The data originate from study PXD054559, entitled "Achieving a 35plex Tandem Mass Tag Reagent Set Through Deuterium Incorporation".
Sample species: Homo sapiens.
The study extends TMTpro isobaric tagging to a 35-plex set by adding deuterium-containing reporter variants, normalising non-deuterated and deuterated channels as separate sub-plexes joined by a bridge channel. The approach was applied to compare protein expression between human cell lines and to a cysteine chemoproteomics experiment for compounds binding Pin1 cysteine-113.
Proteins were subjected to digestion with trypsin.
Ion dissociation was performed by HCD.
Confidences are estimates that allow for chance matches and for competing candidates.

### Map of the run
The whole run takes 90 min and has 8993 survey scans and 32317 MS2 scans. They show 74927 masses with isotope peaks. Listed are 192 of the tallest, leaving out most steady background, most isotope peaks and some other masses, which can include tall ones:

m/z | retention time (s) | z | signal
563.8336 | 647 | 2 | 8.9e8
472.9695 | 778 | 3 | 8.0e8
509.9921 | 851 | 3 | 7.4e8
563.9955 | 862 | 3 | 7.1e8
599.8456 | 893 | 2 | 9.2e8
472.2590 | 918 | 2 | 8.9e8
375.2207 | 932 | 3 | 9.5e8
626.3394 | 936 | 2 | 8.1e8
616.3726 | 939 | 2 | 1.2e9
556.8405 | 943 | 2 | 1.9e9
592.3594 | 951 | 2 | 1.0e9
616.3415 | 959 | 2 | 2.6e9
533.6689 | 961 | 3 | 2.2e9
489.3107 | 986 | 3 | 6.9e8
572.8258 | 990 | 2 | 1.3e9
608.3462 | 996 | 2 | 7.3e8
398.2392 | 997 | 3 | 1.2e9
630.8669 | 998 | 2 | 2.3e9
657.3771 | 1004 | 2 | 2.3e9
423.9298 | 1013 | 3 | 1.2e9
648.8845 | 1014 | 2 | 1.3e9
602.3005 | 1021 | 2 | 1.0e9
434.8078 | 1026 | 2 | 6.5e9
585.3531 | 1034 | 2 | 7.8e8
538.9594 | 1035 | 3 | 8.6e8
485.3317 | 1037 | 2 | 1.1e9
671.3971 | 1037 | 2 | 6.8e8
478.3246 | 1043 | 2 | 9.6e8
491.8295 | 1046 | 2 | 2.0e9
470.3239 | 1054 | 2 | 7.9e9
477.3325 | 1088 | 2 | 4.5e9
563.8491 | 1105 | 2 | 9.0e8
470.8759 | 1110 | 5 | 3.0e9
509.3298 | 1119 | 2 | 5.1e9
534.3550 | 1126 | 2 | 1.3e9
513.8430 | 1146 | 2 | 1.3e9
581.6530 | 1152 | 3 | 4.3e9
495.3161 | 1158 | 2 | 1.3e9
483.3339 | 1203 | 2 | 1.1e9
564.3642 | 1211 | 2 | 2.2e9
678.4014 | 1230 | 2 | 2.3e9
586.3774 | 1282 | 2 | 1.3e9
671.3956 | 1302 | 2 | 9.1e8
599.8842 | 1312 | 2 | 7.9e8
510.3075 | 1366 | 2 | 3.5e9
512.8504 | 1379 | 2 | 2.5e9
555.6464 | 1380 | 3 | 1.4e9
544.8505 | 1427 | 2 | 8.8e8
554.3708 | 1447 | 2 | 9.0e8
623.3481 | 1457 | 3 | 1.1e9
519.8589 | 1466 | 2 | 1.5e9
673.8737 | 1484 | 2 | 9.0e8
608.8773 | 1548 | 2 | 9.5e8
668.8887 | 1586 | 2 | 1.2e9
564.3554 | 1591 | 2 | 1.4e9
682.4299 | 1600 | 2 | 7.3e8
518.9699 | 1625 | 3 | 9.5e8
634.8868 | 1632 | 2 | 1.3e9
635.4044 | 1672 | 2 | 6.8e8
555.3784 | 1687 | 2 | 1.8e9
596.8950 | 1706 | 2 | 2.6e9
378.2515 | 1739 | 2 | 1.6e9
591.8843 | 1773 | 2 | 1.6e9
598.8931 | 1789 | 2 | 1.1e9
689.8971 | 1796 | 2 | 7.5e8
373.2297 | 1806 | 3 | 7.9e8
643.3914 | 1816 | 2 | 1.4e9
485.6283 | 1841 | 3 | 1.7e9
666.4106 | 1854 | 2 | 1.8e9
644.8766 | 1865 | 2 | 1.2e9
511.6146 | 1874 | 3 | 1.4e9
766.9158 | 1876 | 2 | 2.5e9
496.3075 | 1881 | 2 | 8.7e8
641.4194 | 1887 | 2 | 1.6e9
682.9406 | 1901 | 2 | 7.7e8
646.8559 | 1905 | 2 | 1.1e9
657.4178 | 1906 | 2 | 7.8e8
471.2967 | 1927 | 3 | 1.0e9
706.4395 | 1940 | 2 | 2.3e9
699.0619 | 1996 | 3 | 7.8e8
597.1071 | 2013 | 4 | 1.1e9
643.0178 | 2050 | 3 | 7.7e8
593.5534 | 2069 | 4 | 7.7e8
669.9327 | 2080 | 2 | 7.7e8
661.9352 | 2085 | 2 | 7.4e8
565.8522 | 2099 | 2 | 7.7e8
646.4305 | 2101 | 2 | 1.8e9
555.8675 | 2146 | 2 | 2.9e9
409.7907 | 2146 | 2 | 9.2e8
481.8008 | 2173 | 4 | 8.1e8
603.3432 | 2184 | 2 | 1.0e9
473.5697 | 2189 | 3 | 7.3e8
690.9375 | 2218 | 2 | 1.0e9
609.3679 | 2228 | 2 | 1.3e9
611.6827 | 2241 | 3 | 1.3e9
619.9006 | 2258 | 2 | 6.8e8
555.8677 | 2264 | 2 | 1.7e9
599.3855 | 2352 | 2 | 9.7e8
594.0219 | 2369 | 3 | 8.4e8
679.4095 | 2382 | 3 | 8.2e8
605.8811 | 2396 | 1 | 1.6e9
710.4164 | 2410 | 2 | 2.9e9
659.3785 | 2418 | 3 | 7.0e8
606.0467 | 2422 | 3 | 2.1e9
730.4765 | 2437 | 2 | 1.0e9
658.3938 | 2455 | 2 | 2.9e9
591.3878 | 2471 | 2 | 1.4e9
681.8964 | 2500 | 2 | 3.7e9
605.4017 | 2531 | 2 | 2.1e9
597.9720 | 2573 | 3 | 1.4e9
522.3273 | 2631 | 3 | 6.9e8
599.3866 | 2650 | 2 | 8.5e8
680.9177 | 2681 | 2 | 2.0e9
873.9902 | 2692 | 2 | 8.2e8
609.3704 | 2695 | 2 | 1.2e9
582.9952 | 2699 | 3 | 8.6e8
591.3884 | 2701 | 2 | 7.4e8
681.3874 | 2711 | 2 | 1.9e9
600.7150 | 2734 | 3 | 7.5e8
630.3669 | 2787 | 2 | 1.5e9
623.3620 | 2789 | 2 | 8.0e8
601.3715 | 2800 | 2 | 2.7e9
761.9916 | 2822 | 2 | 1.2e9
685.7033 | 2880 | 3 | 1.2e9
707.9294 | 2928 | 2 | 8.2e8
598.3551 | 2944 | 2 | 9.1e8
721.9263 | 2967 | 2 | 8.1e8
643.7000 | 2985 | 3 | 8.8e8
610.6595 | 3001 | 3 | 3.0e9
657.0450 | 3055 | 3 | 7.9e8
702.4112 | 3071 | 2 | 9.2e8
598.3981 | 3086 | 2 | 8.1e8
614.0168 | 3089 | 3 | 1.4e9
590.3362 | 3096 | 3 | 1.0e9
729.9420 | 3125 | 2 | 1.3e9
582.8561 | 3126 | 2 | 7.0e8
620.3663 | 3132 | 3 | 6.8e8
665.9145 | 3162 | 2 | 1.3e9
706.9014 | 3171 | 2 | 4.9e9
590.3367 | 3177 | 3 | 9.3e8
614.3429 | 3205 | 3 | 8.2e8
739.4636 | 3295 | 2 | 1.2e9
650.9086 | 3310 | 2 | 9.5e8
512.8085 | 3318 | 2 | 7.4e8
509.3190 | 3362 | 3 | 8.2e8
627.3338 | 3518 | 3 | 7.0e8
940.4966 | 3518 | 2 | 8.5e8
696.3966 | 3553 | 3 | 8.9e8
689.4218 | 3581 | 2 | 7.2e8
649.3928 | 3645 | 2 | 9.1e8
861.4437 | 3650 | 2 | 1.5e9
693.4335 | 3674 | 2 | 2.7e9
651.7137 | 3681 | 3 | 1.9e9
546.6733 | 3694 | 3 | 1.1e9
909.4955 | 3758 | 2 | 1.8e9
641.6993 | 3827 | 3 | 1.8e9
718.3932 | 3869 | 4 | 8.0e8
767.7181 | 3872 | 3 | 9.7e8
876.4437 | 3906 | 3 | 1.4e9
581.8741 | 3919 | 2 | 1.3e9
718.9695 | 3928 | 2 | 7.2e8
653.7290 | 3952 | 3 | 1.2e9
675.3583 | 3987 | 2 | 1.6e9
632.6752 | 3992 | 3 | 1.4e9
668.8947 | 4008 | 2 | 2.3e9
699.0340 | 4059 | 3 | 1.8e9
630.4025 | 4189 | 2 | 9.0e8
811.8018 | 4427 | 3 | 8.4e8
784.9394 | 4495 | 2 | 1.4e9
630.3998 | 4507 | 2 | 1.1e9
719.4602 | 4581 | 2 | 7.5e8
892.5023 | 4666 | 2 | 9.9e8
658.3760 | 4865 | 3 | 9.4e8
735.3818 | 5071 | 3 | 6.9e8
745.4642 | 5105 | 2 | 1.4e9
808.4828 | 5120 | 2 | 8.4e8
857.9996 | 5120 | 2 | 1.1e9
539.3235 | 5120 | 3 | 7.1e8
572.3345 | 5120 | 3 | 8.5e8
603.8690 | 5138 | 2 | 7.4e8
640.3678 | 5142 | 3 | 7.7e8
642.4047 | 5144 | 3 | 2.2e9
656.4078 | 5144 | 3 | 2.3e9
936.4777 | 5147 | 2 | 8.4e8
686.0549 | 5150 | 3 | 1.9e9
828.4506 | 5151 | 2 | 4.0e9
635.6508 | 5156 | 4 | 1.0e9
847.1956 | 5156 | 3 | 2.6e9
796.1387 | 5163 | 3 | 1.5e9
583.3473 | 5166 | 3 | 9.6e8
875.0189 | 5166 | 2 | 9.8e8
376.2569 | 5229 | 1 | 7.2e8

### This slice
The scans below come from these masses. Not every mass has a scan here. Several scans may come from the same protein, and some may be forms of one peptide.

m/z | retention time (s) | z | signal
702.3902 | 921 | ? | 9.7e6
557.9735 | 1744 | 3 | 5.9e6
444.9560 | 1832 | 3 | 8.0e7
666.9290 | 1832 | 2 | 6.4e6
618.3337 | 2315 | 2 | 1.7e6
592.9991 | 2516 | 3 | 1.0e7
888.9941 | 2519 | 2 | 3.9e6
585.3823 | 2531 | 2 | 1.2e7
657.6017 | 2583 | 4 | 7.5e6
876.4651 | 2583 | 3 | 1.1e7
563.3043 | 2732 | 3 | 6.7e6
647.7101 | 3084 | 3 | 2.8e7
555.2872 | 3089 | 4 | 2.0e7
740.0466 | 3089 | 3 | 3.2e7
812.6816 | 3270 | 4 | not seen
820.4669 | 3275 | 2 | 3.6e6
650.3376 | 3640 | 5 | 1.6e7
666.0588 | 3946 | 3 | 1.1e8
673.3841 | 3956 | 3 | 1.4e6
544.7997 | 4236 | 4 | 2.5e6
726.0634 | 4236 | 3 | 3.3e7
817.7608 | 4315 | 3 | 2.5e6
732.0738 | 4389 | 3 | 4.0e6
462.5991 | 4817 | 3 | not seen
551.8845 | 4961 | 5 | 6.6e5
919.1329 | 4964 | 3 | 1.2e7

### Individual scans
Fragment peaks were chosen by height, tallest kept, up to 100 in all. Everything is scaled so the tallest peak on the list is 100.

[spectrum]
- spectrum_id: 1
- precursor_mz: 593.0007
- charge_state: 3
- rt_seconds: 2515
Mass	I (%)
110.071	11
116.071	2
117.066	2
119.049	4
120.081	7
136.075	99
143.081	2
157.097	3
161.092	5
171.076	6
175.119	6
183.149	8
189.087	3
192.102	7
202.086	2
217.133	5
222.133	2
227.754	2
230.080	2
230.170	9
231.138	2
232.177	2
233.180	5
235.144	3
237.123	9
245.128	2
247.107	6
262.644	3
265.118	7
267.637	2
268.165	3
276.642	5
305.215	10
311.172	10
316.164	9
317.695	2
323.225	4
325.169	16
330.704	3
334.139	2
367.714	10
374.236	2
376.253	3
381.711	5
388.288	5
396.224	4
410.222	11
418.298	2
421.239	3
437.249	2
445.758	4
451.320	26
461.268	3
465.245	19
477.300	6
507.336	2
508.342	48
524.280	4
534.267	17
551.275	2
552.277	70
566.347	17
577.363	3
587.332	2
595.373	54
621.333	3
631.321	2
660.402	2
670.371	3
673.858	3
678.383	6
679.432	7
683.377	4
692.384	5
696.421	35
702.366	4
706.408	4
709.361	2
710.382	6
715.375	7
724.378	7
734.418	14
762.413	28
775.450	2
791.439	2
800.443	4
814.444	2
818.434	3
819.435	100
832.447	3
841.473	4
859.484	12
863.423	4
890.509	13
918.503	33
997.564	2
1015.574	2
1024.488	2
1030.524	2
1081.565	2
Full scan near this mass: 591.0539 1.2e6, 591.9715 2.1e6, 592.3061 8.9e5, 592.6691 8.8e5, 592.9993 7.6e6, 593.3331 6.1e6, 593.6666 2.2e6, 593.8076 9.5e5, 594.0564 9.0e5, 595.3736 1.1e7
Putative peptide: (+304.21)-C(+57.02)SPIGVYTSGK(+304.21), confident
Matched peaks:
136.075: immonium Y
157.097: internal GV
161.092: internal TS-CO
171.076: internal TS-H2O
189.087: internal TS
237.123: internal YT-CO
247.107: internal YT-H2O
265.118: internal YT
268.165: internal PIG
305.215: cleaved tag
421.239: y5-H2O++
437.249: a1
451.320: y1
465.245: b1
508.342: y2
524.280: a2
534.267: b2-H2O
552.277: b2
577.363: y3-H2O
595.373: y3
621.333: a3
631.321: b3-H2O
696.421: y4
734.418: a4
762.413: b4
791.439: a5
819.435: b5
841.473: y5-H2O
859.484: y5
890.509: a6
918.503: b6
997.564: y7-H2O
1015.574: y7
1081.565: b7

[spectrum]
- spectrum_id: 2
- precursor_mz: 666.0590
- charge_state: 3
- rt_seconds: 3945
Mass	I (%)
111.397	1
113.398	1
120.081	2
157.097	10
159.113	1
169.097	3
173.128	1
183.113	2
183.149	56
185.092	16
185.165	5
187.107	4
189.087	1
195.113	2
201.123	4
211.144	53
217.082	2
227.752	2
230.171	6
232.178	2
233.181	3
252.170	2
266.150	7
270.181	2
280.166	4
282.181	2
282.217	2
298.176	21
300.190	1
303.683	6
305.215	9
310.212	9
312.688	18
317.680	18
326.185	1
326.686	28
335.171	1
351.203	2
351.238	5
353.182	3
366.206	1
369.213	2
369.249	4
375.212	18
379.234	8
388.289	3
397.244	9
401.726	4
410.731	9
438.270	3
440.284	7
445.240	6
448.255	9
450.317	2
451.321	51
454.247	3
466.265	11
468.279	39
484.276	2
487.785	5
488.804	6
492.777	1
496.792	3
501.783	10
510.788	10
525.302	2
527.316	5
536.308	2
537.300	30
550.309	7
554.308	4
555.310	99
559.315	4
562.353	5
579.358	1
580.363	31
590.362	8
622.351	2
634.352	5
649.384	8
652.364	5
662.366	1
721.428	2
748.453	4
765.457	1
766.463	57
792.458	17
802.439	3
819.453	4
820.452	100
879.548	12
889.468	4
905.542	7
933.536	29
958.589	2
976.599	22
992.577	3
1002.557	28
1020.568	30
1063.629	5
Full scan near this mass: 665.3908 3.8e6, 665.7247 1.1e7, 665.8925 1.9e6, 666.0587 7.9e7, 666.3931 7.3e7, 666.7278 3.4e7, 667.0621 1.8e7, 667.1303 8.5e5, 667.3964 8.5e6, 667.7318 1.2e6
Putative peptide: (+304.21)-YSPPAISPLVSEK(+304.21), confident
Matched peaks:
157.097: internal SP-CO
159.113: internal VS-CO
169.097: internal PA
173.128: internal IS-CO
183.113: internal IS-H2O
183.149: internal PL-CO
185.092: internal SP
187.107: internal VS
189.087: internal SE-CO
195.113: internal PP
201.123: internal IS
211.144: internal PL
217.082: internal SE
266.150: internal PPA
280.166: internal ISP-H2O
282.181: internal PAI
298.176: internal ISP
300.190: internal LVS
305.215: cleaved tag
310.212: internal PLV
353.182: internal SPPA
369.213: internal PAIS
379.234: internal PPAI
397.244: internal SPLV
451.321: y1
466.265: internal PPAIS
468.279: b1
488.804: y6++
527.316: a2
537.300: b2-H2O
555.310: b2
562.353: y2-H2O
580.363: y2
634.352: b3-H2O
649.384: y3-H2O
652.364: b3
721.428: y11++
748.453: y4-H2O
766.463: y4
792.458: a5
802.439: b5-H2O
820.452: b5
879.548: y5
905.542: a6
933.536: b6
958.589: y6-H2O
976.599: y6
992.577: a7
1002.557: b7-H2O
1020.568: b7
1063.629: y7

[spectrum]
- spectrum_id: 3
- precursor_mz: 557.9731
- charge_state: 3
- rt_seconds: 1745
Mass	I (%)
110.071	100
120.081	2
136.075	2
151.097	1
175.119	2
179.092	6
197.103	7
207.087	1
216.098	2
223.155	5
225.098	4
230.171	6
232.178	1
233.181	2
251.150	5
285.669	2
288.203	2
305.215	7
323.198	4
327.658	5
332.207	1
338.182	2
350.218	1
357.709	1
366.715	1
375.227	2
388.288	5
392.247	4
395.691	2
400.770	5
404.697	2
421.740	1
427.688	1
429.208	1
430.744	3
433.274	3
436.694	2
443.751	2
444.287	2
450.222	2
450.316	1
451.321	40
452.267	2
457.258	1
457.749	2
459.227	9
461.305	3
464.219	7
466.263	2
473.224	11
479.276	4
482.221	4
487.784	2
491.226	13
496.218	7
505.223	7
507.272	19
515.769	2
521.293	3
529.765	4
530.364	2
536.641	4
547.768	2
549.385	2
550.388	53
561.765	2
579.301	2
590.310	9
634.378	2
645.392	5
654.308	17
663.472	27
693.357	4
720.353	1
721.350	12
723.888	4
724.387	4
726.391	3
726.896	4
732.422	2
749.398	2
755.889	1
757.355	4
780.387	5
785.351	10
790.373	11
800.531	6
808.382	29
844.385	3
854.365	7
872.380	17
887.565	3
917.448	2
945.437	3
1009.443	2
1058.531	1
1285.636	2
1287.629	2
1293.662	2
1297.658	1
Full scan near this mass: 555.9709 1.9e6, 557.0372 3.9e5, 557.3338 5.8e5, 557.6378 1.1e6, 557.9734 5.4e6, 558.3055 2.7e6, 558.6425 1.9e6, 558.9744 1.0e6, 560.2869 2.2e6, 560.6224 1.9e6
Putative peptide: (+304.21)-SDM(+15.99)MSHLVK(+304.21), confident
Matched peaks:
110.071: immonium H
197.103: internal SH-CO
207.087: internal SH-H2O
223.155: internal HL-CO
225.098: internal SH
251.150: internal HL
305.215: cleaved tag
338.182: internal SHL
350.218: internal HLV
392.247: b1
400.770: y4++
444.287: y5++
451.321: y1
479.276: a2
496.218: b6-H2O++
505.223: b6++
507.272: b2
536.641: p-CH4SO+++
550.388: y2
561.765: b7++
590.310: b3-CH4SO
654.308: b3
663.472: y3
721.350: b4-CH4SO
757.355: a4
785.351: b4
800.531: y4
808.382: b5-CH4SO
844.385: a5
854.365: b5-H2O
872.380: b5
887.565: y5
945.437: b6-CH4SO
1009.443: b6
1058.531: b7-CH4SO

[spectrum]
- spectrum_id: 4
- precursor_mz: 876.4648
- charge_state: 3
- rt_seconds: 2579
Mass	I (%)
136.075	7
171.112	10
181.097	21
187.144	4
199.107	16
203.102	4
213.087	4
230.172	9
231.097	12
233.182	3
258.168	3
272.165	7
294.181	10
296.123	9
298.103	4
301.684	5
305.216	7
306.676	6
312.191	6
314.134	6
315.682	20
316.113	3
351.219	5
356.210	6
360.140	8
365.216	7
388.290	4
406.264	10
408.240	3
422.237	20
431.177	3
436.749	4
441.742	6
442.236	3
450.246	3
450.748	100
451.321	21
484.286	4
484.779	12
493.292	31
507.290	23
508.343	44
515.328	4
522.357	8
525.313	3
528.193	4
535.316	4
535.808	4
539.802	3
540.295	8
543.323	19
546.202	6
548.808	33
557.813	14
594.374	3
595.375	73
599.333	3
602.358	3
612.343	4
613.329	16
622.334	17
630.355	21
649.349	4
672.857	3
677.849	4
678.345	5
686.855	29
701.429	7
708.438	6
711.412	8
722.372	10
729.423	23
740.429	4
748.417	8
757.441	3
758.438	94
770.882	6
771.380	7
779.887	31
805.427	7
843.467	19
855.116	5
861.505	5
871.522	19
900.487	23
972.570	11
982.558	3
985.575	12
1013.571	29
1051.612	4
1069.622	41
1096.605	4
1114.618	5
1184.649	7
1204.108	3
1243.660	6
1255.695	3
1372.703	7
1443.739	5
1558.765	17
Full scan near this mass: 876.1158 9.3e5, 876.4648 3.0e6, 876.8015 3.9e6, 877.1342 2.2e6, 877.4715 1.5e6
Putative peptide: (+304.21)-THSVNGITEEADPTIYSGK(+304.21), confident
Matched peaks:
136.075: immonium Y
171.112: internal GI
181.097: internal PT-H2O
199.107: internal PT
203.102: internal TE-CO
213.087: internal DP
231.097: internal TE
272.165: b2++
294.181: internal PTI-H2O
296.123: internal DPT-H2O
298.103: internal EAD-H2O
305.216: cleaved tag
306.676: b3-H2O++
312.191: internal PTI
314.134: internal DPT
315.682: b3++
316.113: internal EAD
356.210: b4-H2O++
360.140: internal TEE
365.216: b4++
406.264: b1
422.237: b5++
431.177: internal TEEA
441.742: b6-H2O++
442.236: b6-NH3++
450.748: b6++
451.321: y1
507.290: b7++
508.343: y2
515.328: a2
525.313: b2-H2O
535.316: y7++
543.323: b2
548.808: b8-H2O++
557.813: b8++
595.375: y3
602.358: a3
612.343: b3-H2O
613.329: b9-H2O++
622.334: b9++
630.355: b3
677.849: b10-H2O++
678.345: b10-NH3++
686.855: b10++
701.429: a4
711.412: b4-H2O
722.372: b11++
729.423: b4
740.429: y4-H2O
758.438: y4
770.882: b12-H2O++
771.380: b12-NH3++
779.887: b12++
843.467: b5
871.522: y5
900.487: b6
972.570: y6
985.575: a7
1013.571: b7
1051.612: y7-H2O
1069.622: y7
1096.605: b8-H2O
1114.618: b8
1184.649: y8
1243.660: b9
1255.695: y9
1372.703: b10
1443.739: b11
1558.765: b12

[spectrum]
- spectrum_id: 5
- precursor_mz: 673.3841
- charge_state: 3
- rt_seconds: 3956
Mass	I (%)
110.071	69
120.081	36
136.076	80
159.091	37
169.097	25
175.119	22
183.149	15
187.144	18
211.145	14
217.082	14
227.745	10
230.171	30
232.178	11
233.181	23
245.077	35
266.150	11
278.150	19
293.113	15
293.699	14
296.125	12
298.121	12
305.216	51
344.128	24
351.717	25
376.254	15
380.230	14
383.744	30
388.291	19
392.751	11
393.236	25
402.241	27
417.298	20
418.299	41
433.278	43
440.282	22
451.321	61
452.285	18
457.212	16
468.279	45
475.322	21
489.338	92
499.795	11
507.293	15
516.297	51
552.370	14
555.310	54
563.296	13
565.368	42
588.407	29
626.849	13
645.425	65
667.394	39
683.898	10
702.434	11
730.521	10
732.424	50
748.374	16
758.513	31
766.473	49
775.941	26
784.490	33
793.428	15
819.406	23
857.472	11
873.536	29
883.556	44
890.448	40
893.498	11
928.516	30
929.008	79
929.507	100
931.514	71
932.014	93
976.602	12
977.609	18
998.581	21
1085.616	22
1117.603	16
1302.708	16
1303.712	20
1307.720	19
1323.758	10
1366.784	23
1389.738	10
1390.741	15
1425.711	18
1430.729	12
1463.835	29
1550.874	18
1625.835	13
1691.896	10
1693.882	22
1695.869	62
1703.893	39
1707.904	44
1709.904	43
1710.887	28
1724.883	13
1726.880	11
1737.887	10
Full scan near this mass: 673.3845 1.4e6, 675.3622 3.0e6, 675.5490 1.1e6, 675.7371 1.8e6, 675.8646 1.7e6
Putative peptide: unassigned

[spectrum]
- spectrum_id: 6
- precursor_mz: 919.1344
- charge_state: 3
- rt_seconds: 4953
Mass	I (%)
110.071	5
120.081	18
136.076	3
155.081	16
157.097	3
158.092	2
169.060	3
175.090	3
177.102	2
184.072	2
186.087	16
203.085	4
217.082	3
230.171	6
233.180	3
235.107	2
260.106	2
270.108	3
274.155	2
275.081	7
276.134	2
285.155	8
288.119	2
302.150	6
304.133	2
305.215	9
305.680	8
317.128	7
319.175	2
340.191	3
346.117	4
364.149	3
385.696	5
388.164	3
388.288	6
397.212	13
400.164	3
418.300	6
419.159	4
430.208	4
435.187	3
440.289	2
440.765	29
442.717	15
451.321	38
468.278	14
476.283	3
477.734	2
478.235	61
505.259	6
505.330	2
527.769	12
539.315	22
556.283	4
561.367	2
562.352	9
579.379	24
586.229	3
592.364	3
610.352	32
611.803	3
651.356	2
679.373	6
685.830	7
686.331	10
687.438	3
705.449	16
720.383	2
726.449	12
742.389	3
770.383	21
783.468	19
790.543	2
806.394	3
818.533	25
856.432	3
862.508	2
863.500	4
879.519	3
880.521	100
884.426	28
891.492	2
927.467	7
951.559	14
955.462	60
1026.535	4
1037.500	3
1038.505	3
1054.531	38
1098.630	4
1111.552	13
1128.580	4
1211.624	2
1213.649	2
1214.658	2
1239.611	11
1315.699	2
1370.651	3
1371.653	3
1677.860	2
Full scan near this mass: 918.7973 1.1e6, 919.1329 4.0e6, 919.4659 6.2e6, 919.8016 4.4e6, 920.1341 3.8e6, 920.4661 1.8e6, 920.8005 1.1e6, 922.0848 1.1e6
Putative peptide: (+304.21)-YAAC(+57.02)NAVGQMATDFAPGFQK(+304.21), confident
Matched peaks:
120.081: immonium F
136.076: immonium Y
155.081: internal PG
157.097: internal VG
158.092: internal NA-CO
175.090: internal MA-CO
186.087: internal NA
203.085: internal MA
217.082: internal TD
260.106: internal QM
270.108: internal ATD-H2O
275.081: internal C(+57.02)N
276.134: internal FQ
285.155: internal NAV
288.119: internal ATD
302.150: internal PGF
304.133: internal MAT
305.215: cleaved tag
317.128: internal GQM
346.117: internal AC(+57.02)N
364.149: internal TDF
388.164: internal GQMA
419.159: internal MATD
430.208: internal PGFQ
435.187: internal ATDF
440.765: y5++
451.321: y1
468.278: b1
476.283: y6++
539.315: b2
561.367: y2-H2O
562.352: y2-NH3
579.379: y2
610.352: b3
726.449: y3
742.389: a4
770.383: b4
783.468: y4
856.432: a5
863.500: y5-NH3
880.521: y5
884.426: b5
927.467: a6
951.559: y6
955.462: b6
1026.535: a7
1037.500: b7-NH3
1038.505: b7-NH3 13C
1054.531: b7
1098.630: y7
1111.552: b8
1211.624: a9
1213.649: y8
1214.658: y8 13C
1239.611: b9
1370.651: b10
1371.653: b10 13C

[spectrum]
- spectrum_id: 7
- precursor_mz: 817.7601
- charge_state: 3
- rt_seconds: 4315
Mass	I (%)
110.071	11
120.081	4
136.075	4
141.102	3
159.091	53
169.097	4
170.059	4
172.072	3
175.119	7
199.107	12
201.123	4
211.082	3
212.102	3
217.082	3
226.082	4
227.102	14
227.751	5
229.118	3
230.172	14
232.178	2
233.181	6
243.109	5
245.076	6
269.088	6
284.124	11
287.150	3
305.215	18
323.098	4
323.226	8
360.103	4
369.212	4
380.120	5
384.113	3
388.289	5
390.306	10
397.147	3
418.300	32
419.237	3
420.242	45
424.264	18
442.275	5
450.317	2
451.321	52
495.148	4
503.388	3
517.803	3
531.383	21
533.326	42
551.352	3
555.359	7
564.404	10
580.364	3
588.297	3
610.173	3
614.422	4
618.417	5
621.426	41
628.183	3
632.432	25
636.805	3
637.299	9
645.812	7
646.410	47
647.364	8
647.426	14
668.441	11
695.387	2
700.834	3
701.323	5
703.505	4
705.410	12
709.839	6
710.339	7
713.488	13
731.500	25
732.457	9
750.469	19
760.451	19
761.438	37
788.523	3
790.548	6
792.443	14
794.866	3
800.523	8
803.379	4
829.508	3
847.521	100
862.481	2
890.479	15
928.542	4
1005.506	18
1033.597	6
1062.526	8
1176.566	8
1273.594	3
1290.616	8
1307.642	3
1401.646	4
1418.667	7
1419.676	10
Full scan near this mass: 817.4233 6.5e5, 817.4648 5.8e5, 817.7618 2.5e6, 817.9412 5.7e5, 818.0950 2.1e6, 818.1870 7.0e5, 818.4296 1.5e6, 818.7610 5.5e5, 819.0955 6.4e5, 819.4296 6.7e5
Putative peptide: (+304.21)-N(+0.98)LIDEDGNNQWPEGLK(+304.21), confident
Matched peaks:
159.091: immonium W
172.072: internal GN
199.107: internal PE-CO
201.123: internal ID-CO
217.082: internal DE-CO
227.102: internal PE
229.118: internal ID
243.109: internal NQ
245.076: internal DE
284.124: internal PEG
305.215: cleaved tag
360.103: internal DED
420.242: b1
424.264: y5++
451.321: y1
533.326: b2
564.404: y2
618.417: a3
621.426: y3
646.410: b3
732.457: y4-H2O
750.469: y4
761.438: b4
829.508: y5-H2O
847.521: y5
862.481: a5
890.479: b5
1005.506: b6
1033.597: y6
1062.526: b7
1176.566: b8
1273.594: b9-NH3
1290.616: b9
1401.646: b10-NH3
1418.667: b10
1419.676: b10 13C

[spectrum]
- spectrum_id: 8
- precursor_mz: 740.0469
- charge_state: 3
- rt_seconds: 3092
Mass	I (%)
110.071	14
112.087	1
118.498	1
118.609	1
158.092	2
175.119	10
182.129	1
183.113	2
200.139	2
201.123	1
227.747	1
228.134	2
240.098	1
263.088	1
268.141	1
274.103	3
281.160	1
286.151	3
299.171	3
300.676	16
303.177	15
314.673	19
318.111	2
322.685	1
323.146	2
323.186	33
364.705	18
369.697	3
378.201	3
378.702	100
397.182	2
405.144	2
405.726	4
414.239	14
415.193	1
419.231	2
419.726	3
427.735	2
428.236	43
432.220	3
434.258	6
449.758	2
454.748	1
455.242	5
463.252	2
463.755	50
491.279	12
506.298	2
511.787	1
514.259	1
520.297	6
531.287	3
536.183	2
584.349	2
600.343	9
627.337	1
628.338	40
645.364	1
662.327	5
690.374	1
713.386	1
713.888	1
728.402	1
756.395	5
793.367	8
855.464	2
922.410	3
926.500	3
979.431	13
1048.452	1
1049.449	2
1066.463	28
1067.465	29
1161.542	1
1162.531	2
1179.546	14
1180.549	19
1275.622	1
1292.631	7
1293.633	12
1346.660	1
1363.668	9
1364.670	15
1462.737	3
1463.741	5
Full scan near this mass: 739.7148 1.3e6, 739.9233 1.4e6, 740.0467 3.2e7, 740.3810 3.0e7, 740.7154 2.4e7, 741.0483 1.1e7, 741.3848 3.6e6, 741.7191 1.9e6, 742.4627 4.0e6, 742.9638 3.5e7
Putative peptide: (+304.21)-EGHQVALLSGEMMVEQR, confident
Matched peaks:
110.071: immonium H
112.087: immonium R-NH3
158.092: y1-NH3
175.119: y1
183.113: internal LS-H2O
200.139: internal QV-CO
201.123: internal LS
228.134: internal QV
263.088: internal MM
274.103: internal SGE
286.151: y2-NH3
299.171: internal QVA
303.177: y2
314.673: b3++
318.111: internal GEM
323.146: internal GHQ
369.697: b4-H2O++
378.702: b4++
405.144: internal SGEM
415.193: y3-NH3
419.231: b5-H2O++
419.726: b5-NH3++
428.236: b5++
432.220: y3
434.258: b1
454.748: b6-H2O++
455.242: b6-NH3++
463.755: b6++
491.279: b2
511.787: b7-NH3++
514.259: y4-NH3
520.297: b7++
531.287: y4
600.343: a3
628.338: b3
662.327: y5
713.386: b11++
713.888: b11++ 13C
728.402: a4
756.395: b4
793.367: y6
855.464: b5
922.410: y7
926.500: b6
979.431: y8
1048.452: y9-H2O
1066.463: y9
1067.465: y9 13C
1161.542: y10-H2O
1162.531: y10-NH3
1179.546: y10
1180.549: y10 13C
1292.631: y11
1363.668: y12
1462.737: y13

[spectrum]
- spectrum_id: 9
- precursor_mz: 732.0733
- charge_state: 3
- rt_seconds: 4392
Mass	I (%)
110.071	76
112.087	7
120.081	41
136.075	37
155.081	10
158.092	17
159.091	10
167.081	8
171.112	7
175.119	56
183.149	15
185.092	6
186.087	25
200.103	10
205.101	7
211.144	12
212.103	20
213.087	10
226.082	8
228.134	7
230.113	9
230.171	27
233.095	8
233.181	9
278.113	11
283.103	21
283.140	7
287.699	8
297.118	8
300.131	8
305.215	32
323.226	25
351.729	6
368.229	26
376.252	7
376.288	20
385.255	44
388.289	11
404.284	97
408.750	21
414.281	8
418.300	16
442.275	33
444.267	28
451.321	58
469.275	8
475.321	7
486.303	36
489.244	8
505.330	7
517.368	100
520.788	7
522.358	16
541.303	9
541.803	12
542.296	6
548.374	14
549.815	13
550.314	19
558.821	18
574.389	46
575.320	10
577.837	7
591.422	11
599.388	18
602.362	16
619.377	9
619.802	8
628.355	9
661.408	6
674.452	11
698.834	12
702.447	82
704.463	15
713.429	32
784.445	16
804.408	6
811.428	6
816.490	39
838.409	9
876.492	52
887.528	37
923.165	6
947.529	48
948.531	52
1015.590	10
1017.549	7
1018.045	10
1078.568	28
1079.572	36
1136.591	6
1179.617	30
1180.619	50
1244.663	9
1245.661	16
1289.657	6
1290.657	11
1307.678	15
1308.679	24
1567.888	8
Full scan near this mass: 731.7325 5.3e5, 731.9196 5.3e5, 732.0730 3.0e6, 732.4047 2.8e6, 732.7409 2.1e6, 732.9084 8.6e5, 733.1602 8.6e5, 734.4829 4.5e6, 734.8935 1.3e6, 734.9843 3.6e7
Putative peptide: (+304.21)-VLGQNAQTMAYNITPLR, confident
Matched peaks:
112.087: immonium R-NH3
136.075: immonium Y
158.092: y1-NH3
171.112: internal LG
175.119: y1
183.149: internal PL-CO
186.087: internal GQ
200.103: internal AQ
205.101: internal TM-CO
211.144: internal PL
212.103: internal QT-H2O
228.134: internal NI
230.113: internal QT
233.095: internal TM
278.113: internal YN
300.131: internal GQN
305.215: cleaved tag
368.229: y3-NH3
376.288: a1
385.255: y3
404.284: b1
469.275: y4-NH3
486.303: y4
517.368: b2
574.389: b3
599.388: y5
674.452: a4
702.447: b4
713.429: y6
816.490: b5
876.492: y7
887.528: b6
947.529: y8
948.531: y8 13C
1015.590: b7
1078.568: y9
1079.572: y9 13C
1179.617: y10
1289.657: y11-H2O
1290.657: y11-NH3
1307.678: y11
1308.679: y11 13C

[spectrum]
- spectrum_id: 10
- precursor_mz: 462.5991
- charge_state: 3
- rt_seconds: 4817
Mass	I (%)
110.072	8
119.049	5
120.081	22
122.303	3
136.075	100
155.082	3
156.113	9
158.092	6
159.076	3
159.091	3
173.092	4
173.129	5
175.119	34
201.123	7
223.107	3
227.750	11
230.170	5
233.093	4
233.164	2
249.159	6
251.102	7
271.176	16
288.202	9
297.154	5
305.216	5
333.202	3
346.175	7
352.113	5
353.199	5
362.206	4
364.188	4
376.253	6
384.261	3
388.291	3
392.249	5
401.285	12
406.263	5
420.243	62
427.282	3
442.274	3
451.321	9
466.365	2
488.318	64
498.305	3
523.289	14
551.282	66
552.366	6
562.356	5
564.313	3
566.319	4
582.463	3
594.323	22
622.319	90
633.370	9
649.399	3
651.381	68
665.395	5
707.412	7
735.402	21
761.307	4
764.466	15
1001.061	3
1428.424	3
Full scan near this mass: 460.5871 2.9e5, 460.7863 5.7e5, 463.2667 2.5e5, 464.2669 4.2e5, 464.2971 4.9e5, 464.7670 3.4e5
Putative peptide: (+304.21)-DMALYSLLR, confident
Matched peaks:
136.075: immonium Y
158.092: y1-NH3
173.129: internal SL-CO
175.119: y1
201.123: internal SL
223.107: internal YS-CO
233.093: internal YS-H2O
251.102: internal YS
271.176: y2-NH3
288.202: y2
305.216: cleaved tag
346.175: internal LYS-H2O
364.188: internal LYS
384.261: y3-NH3
392.249: a1
401.285: y3
420.243: b1
488.318: y4
523.289: a2
551.282: b2
594.323: a3
622.319: b3
633.370: y5-H2O
651.381: y5
707.412: a4
735.402: b4
764.466: y6

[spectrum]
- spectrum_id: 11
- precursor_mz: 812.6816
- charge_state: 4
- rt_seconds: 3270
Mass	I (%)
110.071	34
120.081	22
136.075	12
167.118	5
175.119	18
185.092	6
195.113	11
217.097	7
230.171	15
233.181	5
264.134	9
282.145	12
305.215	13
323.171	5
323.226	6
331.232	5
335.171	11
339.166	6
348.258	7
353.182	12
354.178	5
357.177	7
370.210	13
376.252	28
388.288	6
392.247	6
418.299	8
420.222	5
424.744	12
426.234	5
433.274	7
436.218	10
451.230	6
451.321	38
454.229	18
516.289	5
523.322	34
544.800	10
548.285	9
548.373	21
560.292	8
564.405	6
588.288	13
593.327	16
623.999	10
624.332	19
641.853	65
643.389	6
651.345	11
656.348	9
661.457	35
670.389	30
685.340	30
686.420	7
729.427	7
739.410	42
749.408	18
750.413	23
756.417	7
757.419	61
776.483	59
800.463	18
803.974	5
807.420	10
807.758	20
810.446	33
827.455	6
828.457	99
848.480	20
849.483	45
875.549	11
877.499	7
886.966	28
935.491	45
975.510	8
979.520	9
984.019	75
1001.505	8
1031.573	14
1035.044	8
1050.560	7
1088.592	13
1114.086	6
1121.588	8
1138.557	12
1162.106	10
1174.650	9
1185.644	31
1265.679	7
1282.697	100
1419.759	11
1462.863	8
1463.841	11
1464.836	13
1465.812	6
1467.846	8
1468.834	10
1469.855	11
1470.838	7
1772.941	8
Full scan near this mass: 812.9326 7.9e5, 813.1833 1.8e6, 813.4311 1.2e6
Putative peptide: (+304.21)-AFFSAPPSATPPPQQHPPGPGPHLQNLR, confident
Matched peaks:
110.071: immonium H
120.081: immonium F
167.118: internal PP-CO
175.119: y1
185.092: internal PS
195.113: internal PP
264.134: internal PPS-H2O
282.145: internal PPS
305.215: cleaved tag
323.171: internal PPQ
348.258: a1
353.182: internal SAPP
354.178: internal PQQ
357.177: internal PSAT
376.252: b1
420.222: internal PPPQ
451.230: internal PPQQ
454.229: internal PPSAT
516.289: y9++
523.322: b2
544.800: y10++
548.285: internal PPPQQ
588.288: internal PPQQH
593.327: y11++
623.999: y17+++
624.332: y17+++ 13C
641.853: y12++
643.389: y5
656.348: y18+++
670.389: b3
685.340: internal PPPQQH
729.427: a4
739.410: b4-H2O
757.419: b4
800.463: a5
807.420: y23+++
807.758: y23+++ 13C
810.446: b5-H2O
828.457: b5
877.499: y7
886.966: y16++
935.491: y17++
975.510: y18-NH3++
984.019: y18++
1031.573: y9
1088.592: y10
1162.106: y22++
1185.644: y11
1265.679: y12-NH3
1282.697: y12
1419.759: y13
1772.941: y16

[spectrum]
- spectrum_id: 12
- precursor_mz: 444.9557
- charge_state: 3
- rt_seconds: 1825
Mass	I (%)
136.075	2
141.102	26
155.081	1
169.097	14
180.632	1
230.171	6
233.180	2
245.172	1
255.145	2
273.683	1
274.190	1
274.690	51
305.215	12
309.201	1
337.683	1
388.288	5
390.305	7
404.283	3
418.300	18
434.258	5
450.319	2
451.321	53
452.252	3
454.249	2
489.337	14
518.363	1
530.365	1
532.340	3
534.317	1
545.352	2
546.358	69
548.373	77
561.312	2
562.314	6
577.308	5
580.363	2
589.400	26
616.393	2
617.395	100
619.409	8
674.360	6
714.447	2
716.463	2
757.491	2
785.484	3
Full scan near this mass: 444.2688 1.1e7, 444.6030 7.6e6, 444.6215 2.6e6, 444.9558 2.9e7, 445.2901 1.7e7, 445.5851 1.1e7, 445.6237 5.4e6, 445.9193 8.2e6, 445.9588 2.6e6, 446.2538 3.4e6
Putative peptide: (+304.21)-LAGAPAPK(+304.21), confident
Matched peaks:
141.102: internal AP-CO
169.097: internal AP
274.690: y2++
305.215: cleaved tag
390.305: a1
418.300: b1
451.321: y1
489.337: b2
518.363: a3
530.365: y2-H2O
546.358: b3
548.373: y2
589.400: a4
617.395: b4
619.409: y3
714.447: b5
716.463: y4
757.491: a6
785.484: b6

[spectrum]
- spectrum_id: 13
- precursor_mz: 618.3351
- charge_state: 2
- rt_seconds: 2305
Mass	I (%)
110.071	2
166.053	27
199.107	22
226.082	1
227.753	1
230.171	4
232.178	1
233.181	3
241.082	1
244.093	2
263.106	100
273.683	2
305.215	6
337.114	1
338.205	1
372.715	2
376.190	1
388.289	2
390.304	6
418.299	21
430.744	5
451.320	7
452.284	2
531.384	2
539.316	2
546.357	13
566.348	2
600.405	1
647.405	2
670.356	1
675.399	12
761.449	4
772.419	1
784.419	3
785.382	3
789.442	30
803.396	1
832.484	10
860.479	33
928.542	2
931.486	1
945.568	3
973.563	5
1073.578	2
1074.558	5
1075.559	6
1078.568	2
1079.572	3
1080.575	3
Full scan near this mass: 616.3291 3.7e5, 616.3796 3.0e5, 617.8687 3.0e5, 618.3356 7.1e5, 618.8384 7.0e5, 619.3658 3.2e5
Putative peptide: (+304.21)-IQENALPM(+15.99), confident
Matched peaks:
166.053: y1
199.107: y2-CH4SO
226.082: internal EN-H2O
244.093: internal EN
263.106: y2
305.215: cleaved tag
376.190: y3
390.304: a1
418.299: b1
546.357: b2
647.405: a3
675.399: b3
761.449: a4
772.419: b4-NH3
789.442: b4
832.484: a5
860.479: b5
945.568: a6
973.563: b6

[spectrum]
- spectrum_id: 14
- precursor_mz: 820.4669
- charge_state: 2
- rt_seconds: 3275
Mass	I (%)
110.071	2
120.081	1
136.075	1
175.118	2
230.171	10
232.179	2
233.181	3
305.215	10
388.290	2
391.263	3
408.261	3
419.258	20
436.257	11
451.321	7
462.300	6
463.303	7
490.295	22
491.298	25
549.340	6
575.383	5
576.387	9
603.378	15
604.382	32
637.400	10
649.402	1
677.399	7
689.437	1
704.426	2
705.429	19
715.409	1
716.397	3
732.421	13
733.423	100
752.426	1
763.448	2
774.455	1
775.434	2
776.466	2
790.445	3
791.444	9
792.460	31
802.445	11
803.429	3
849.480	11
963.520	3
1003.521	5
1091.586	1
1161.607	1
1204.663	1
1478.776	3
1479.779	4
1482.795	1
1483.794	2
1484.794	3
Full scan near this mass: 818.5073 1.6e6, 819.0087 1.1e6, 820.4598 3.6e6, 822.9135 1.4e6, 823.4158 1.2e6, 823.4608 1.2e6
Putative peptide: (+304.21)-MLQNPDWK(+304.21), probable
Matched peaks:
305.215: cleaved tag
408.261: a1
436.257: b1
451.321: y1
549.340: b2
637.400: y2
649.402: a3
677.399: b3
752.426: y3
763.448: a4
791.444: b4
849.480: y4
963.520: y5
1003.521: b6
1091.586: y6
1204.663: y7

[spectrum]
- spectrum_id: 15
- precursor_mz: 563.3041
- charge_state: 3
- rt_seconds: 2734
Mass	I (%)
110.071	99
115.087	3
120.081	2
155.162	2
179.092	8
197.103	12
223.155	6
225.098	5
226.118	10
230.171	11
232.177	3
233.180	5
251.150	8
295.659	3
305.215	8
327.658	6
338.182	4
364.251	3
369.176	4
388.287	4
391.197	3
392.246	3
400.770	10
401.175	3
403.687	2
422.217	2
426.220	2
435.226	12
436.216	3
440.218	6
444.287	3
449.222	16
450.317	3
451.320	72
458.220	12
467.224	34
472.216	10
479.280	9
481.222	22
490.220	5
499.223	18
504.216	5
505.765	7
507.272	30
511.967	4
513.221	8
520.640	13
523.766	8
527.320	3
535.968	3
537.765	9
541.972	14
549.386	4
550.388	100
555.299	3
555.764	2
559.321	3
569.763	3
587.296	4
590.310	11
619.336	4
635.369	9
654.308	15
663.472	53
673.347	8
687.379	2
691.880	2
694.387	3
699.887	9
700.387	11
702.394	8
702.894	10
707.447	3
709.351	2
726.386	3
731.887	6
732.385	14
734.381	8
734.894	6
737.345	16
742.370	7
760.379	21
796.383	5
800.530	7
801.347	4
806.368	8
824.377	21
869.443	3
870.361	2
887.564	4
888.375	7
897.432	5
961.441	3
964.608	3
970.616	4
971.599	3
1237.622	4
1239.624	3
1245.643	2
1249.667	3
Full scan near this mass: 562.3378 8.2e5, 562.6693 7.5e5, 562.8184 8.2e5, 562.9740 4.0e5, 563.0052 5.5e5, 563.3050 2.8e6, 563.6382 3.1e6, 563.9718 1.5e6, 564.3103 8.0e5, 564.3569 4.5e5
Against scan 3, the neutral mass is about 15.99 Da heavier. Recurring here: scan 3's b3, y1, y2, y3, y4, y4++, y5 and y5++. Shifted by that mass, divided by the ion's charge: that scan's b4 to 801.347, b5 to 888.375, b6++ to 513.221, b7++ to 569.763.
Putative peptide: (+304.21)-SDM(+15.99)M(+15.99)SHLVK(+304.21), confident
Matched peaks:
110.071: immonium H
197.103: internal SH-CO
223.155: internal HL-CO
225.098: internal SH
251.150: internal HL
305.215: cleaved tag
338.182: internal SHL
364.251: a1
392.246: b1
400.770: y4++
444.287: y5++
451.320: y1
479.280: a2
504.216: b6-H2O++
507.272: b2
513.221: b6++
541.972: p-CH4SO+++
550.388: y2
569.763: b7++
590.310: b3-CH4SO
654.308: b3
663.472: y3
737.345: b4-CH4SO
800.530: y4
801.347: b4
824.377: b5-CH4SO
870.361: b5-H2O
887.564: y5
888.375: b5
961.441: b6-CH4SO

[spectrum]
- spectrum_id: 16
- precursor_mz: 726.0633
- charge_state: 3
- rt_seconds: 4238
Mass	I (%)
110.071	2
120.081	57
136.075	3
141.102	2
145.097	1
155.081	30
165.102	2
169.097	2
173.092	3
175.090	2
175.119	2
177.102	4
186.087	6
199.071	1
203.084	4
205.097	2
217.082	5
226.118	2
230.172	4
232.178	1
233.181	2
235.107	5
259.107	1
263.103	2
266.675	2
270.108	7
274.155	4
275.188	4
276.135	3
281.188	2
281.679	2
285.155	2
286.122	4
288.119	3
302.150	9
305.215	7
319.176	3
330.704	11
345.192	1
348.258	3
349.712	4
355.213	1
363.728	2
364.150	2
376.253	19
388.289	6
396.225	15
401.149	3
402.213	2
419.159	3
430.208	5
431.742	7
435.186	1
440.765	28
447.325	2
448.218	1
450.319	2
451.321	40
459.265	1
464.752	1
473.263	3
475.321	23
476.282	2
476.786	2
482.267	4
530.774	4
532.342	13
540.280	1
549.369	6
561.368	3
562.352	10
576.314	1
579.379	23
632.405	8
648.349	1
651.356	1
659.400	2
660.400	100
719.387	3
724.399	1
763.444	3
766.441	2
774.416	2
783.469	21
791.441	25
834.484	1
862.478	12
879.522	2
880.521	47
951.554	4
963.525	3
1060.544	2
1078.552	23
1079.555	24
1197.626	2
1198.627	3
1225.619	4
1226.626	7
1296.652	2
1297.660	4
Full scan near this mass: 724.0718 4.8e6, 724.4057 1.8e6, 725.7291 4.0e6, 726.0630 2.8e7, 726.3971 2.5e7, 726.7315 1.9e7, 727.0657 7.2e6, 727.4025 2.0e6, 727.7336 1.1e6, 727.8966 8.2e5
Relative to scan 6, this peptide measures about 579.21 Da lighter. The peaks in common include that scan's y1, y2, y4, y5, y5++, y6 and y6++. Shifted by that mass: that scan's b6 to 376.253 (b1 here), b7 to 475.321 (b2 here), b8 to 532.342 (b3 here), b9 to 660.400 (b4 here), b10 to 791.441 (b5 here).
Putative peptide: (+304.21)-AVGQMATDFAPGFQK(+304.21), confident
Matched peaks:
120.081: immonium F
141.102: internal AP-CO
145.097: internal AT-CO
155.081: internal PG
169.097: internal AP
173.092: internal AT
175.090: internal MA-CO
177.102: internal GF-CO
186.087: internal GQ
199.071: internal TD-H2O
203.084: internal MA
205.097: internal GF
217.082: internal TD
226.118: internal APG
235.107: internal DF-CO
263.103: internal DF
270.108: internal ATD-H2O
276.135: internal FQ
281.679: y2-NH3++
285.155: internal VGQ
288.119: internal ATD
302.150: internal PGF
305.215: cleaved tag
348.258: a1
355.213: y3-NH3++
363.728: y3++
364.150: internal TDF
376.253: b1
419.159: internal MATD
430.208: internal PGFQ
435.186: internal ATDF
440.765: y5++
447.325: a2
451.321: y1
475.321: b2
476.282: y6++
532.342: b3
561.368: y2-H2O
562.352: y2-NH3
579.379: y2
632.405: a4
660.400: b4
763.444: a5
766.441: y4-NH3
774.416: b5-NH3
783.469: y4
791.441: b5
834.484: a6
862.478: b6
880.521: y5
951.554: y6
963.525: b7
1060.544: b8-H2O
1078.552: b8
1079.555: b8 13C
1197.626: a9
1225.619: b9
1296.652: b10

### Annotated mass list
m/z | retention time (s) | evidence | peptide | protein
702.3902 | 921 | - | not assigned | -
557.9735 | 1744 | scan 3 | (+304.21)-SDM(+15.99)MSHLVK(+304.21) | MCM5
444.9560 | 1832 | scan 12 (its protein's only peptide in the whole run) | (+304.21)-LAGAPAPK(+304.21) | PGP (rests on one peptide)
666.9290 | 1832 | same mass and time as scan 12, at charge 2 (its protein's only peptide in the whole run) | (+304.21)-LAGAPAPK(+304.21) | PGP (rests on one peptide)
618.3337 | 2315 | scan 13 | (+304.21)-IQENALPM(+15.99) | DDX19A
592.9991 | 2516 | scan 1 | (+304.21)-C(+57.02)SPIGVYTSGK(+304.21) | MCM5
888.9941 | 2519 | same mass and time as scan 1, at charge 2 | (+304.21)-C(+57.02)SPIGVYTSGK(+304.21) | MCM5
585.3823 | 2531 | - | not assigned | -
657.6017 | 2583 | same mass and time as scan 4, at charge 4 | (+304.21)-THSVNGITEEADPTIYSGK(+304.21) | CSDE1
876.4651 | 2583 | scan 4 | (+304.21)-THSVNGITEEADPTIYSGK(+304.21) | CSDE1
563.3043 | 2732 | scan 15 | (+304.21)-SDM(+15.99)M(+15.99)SHLVK(+304.21) | MCM5
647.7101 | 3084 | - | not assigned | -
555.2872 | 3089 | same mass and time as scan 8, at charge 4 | (+304.21)-EGHQVALLSGEMMVEQR | DDX19A (or a close relative)
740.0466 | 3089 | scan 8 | (+304.21)-EGHQVALLSGEMMVEQR | DDX19A (or a close relative)
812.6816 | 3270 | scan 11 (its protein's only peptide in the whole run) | (+304.21)-AFFSAPPSATPPPQQHPPGPGPHLQNLR | PATL1 (rests on one peptide)
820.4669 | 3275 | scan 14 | (+304.21)-MLQNPDWK(+304.21) | IPO5
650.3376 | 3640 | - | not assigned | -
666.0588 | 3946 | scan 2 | (+304.21)-YSPPAISPLVSEK(+304.21) | USP10
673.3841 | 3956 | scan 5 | not assigned | -
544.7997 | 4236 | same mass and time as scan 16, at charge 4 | (+304.21)-AVGQMATDFAPGFQK(+304.21) | IPO5
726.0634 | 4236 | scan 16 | (+304.21)-AVGQMATDFAPGFQK(+304.21) | IPO5
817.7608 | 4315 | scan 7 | (+304.21)-N(+0.98)LIDEDGNNQWPEGLK(+304.21) | IPO5
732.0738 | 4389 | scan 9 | (+304.21)-VLGQNAQTMAYNITPLR | CSDE1
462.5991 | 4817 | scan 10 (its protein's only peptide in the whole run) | (+304.21)-DMALYSLLR | PGAP4 (rests on one peptide)
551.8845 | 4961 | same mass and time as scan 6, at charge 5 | (+304.21)-YAAC(+57.02)NAVGQMATDFAPGFQK(+304.21) | IPO5
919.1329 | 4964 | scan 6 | (+304.21)-YAAC(+57.02)NAVGQMATDFAPGFQK(+304.21) | IPO5

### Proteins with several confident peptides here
- Scans 1, 3 and 15: 2 peptides of DNA replication licensing factor MCM5 (MCM5, P33992). These scans cover residues 142-150 and 397-407 of its 734 residues.
- Scans 4 and 9: 2 peptides of Cold shock domain-containing protein E1 (CSDE1, O75534). These scans cover residues 582-600 and 658-674 of its 798 residues.
- Scans 6, 7, 14 and 16: 4 peptides of Importin-5 (IPO5, O00410). These scans cover residues 119-134, 366-373 and 417-436 of its 1097 residues.
- Scans 8 and 13: 2 peptides of ATP-dependent RNA helicase DDX19A (DDX19A, Q9NUU7). These scans cover residues 117-124 and 355-371 of its 478 residues. 1 of the peptides could also come from a close relative.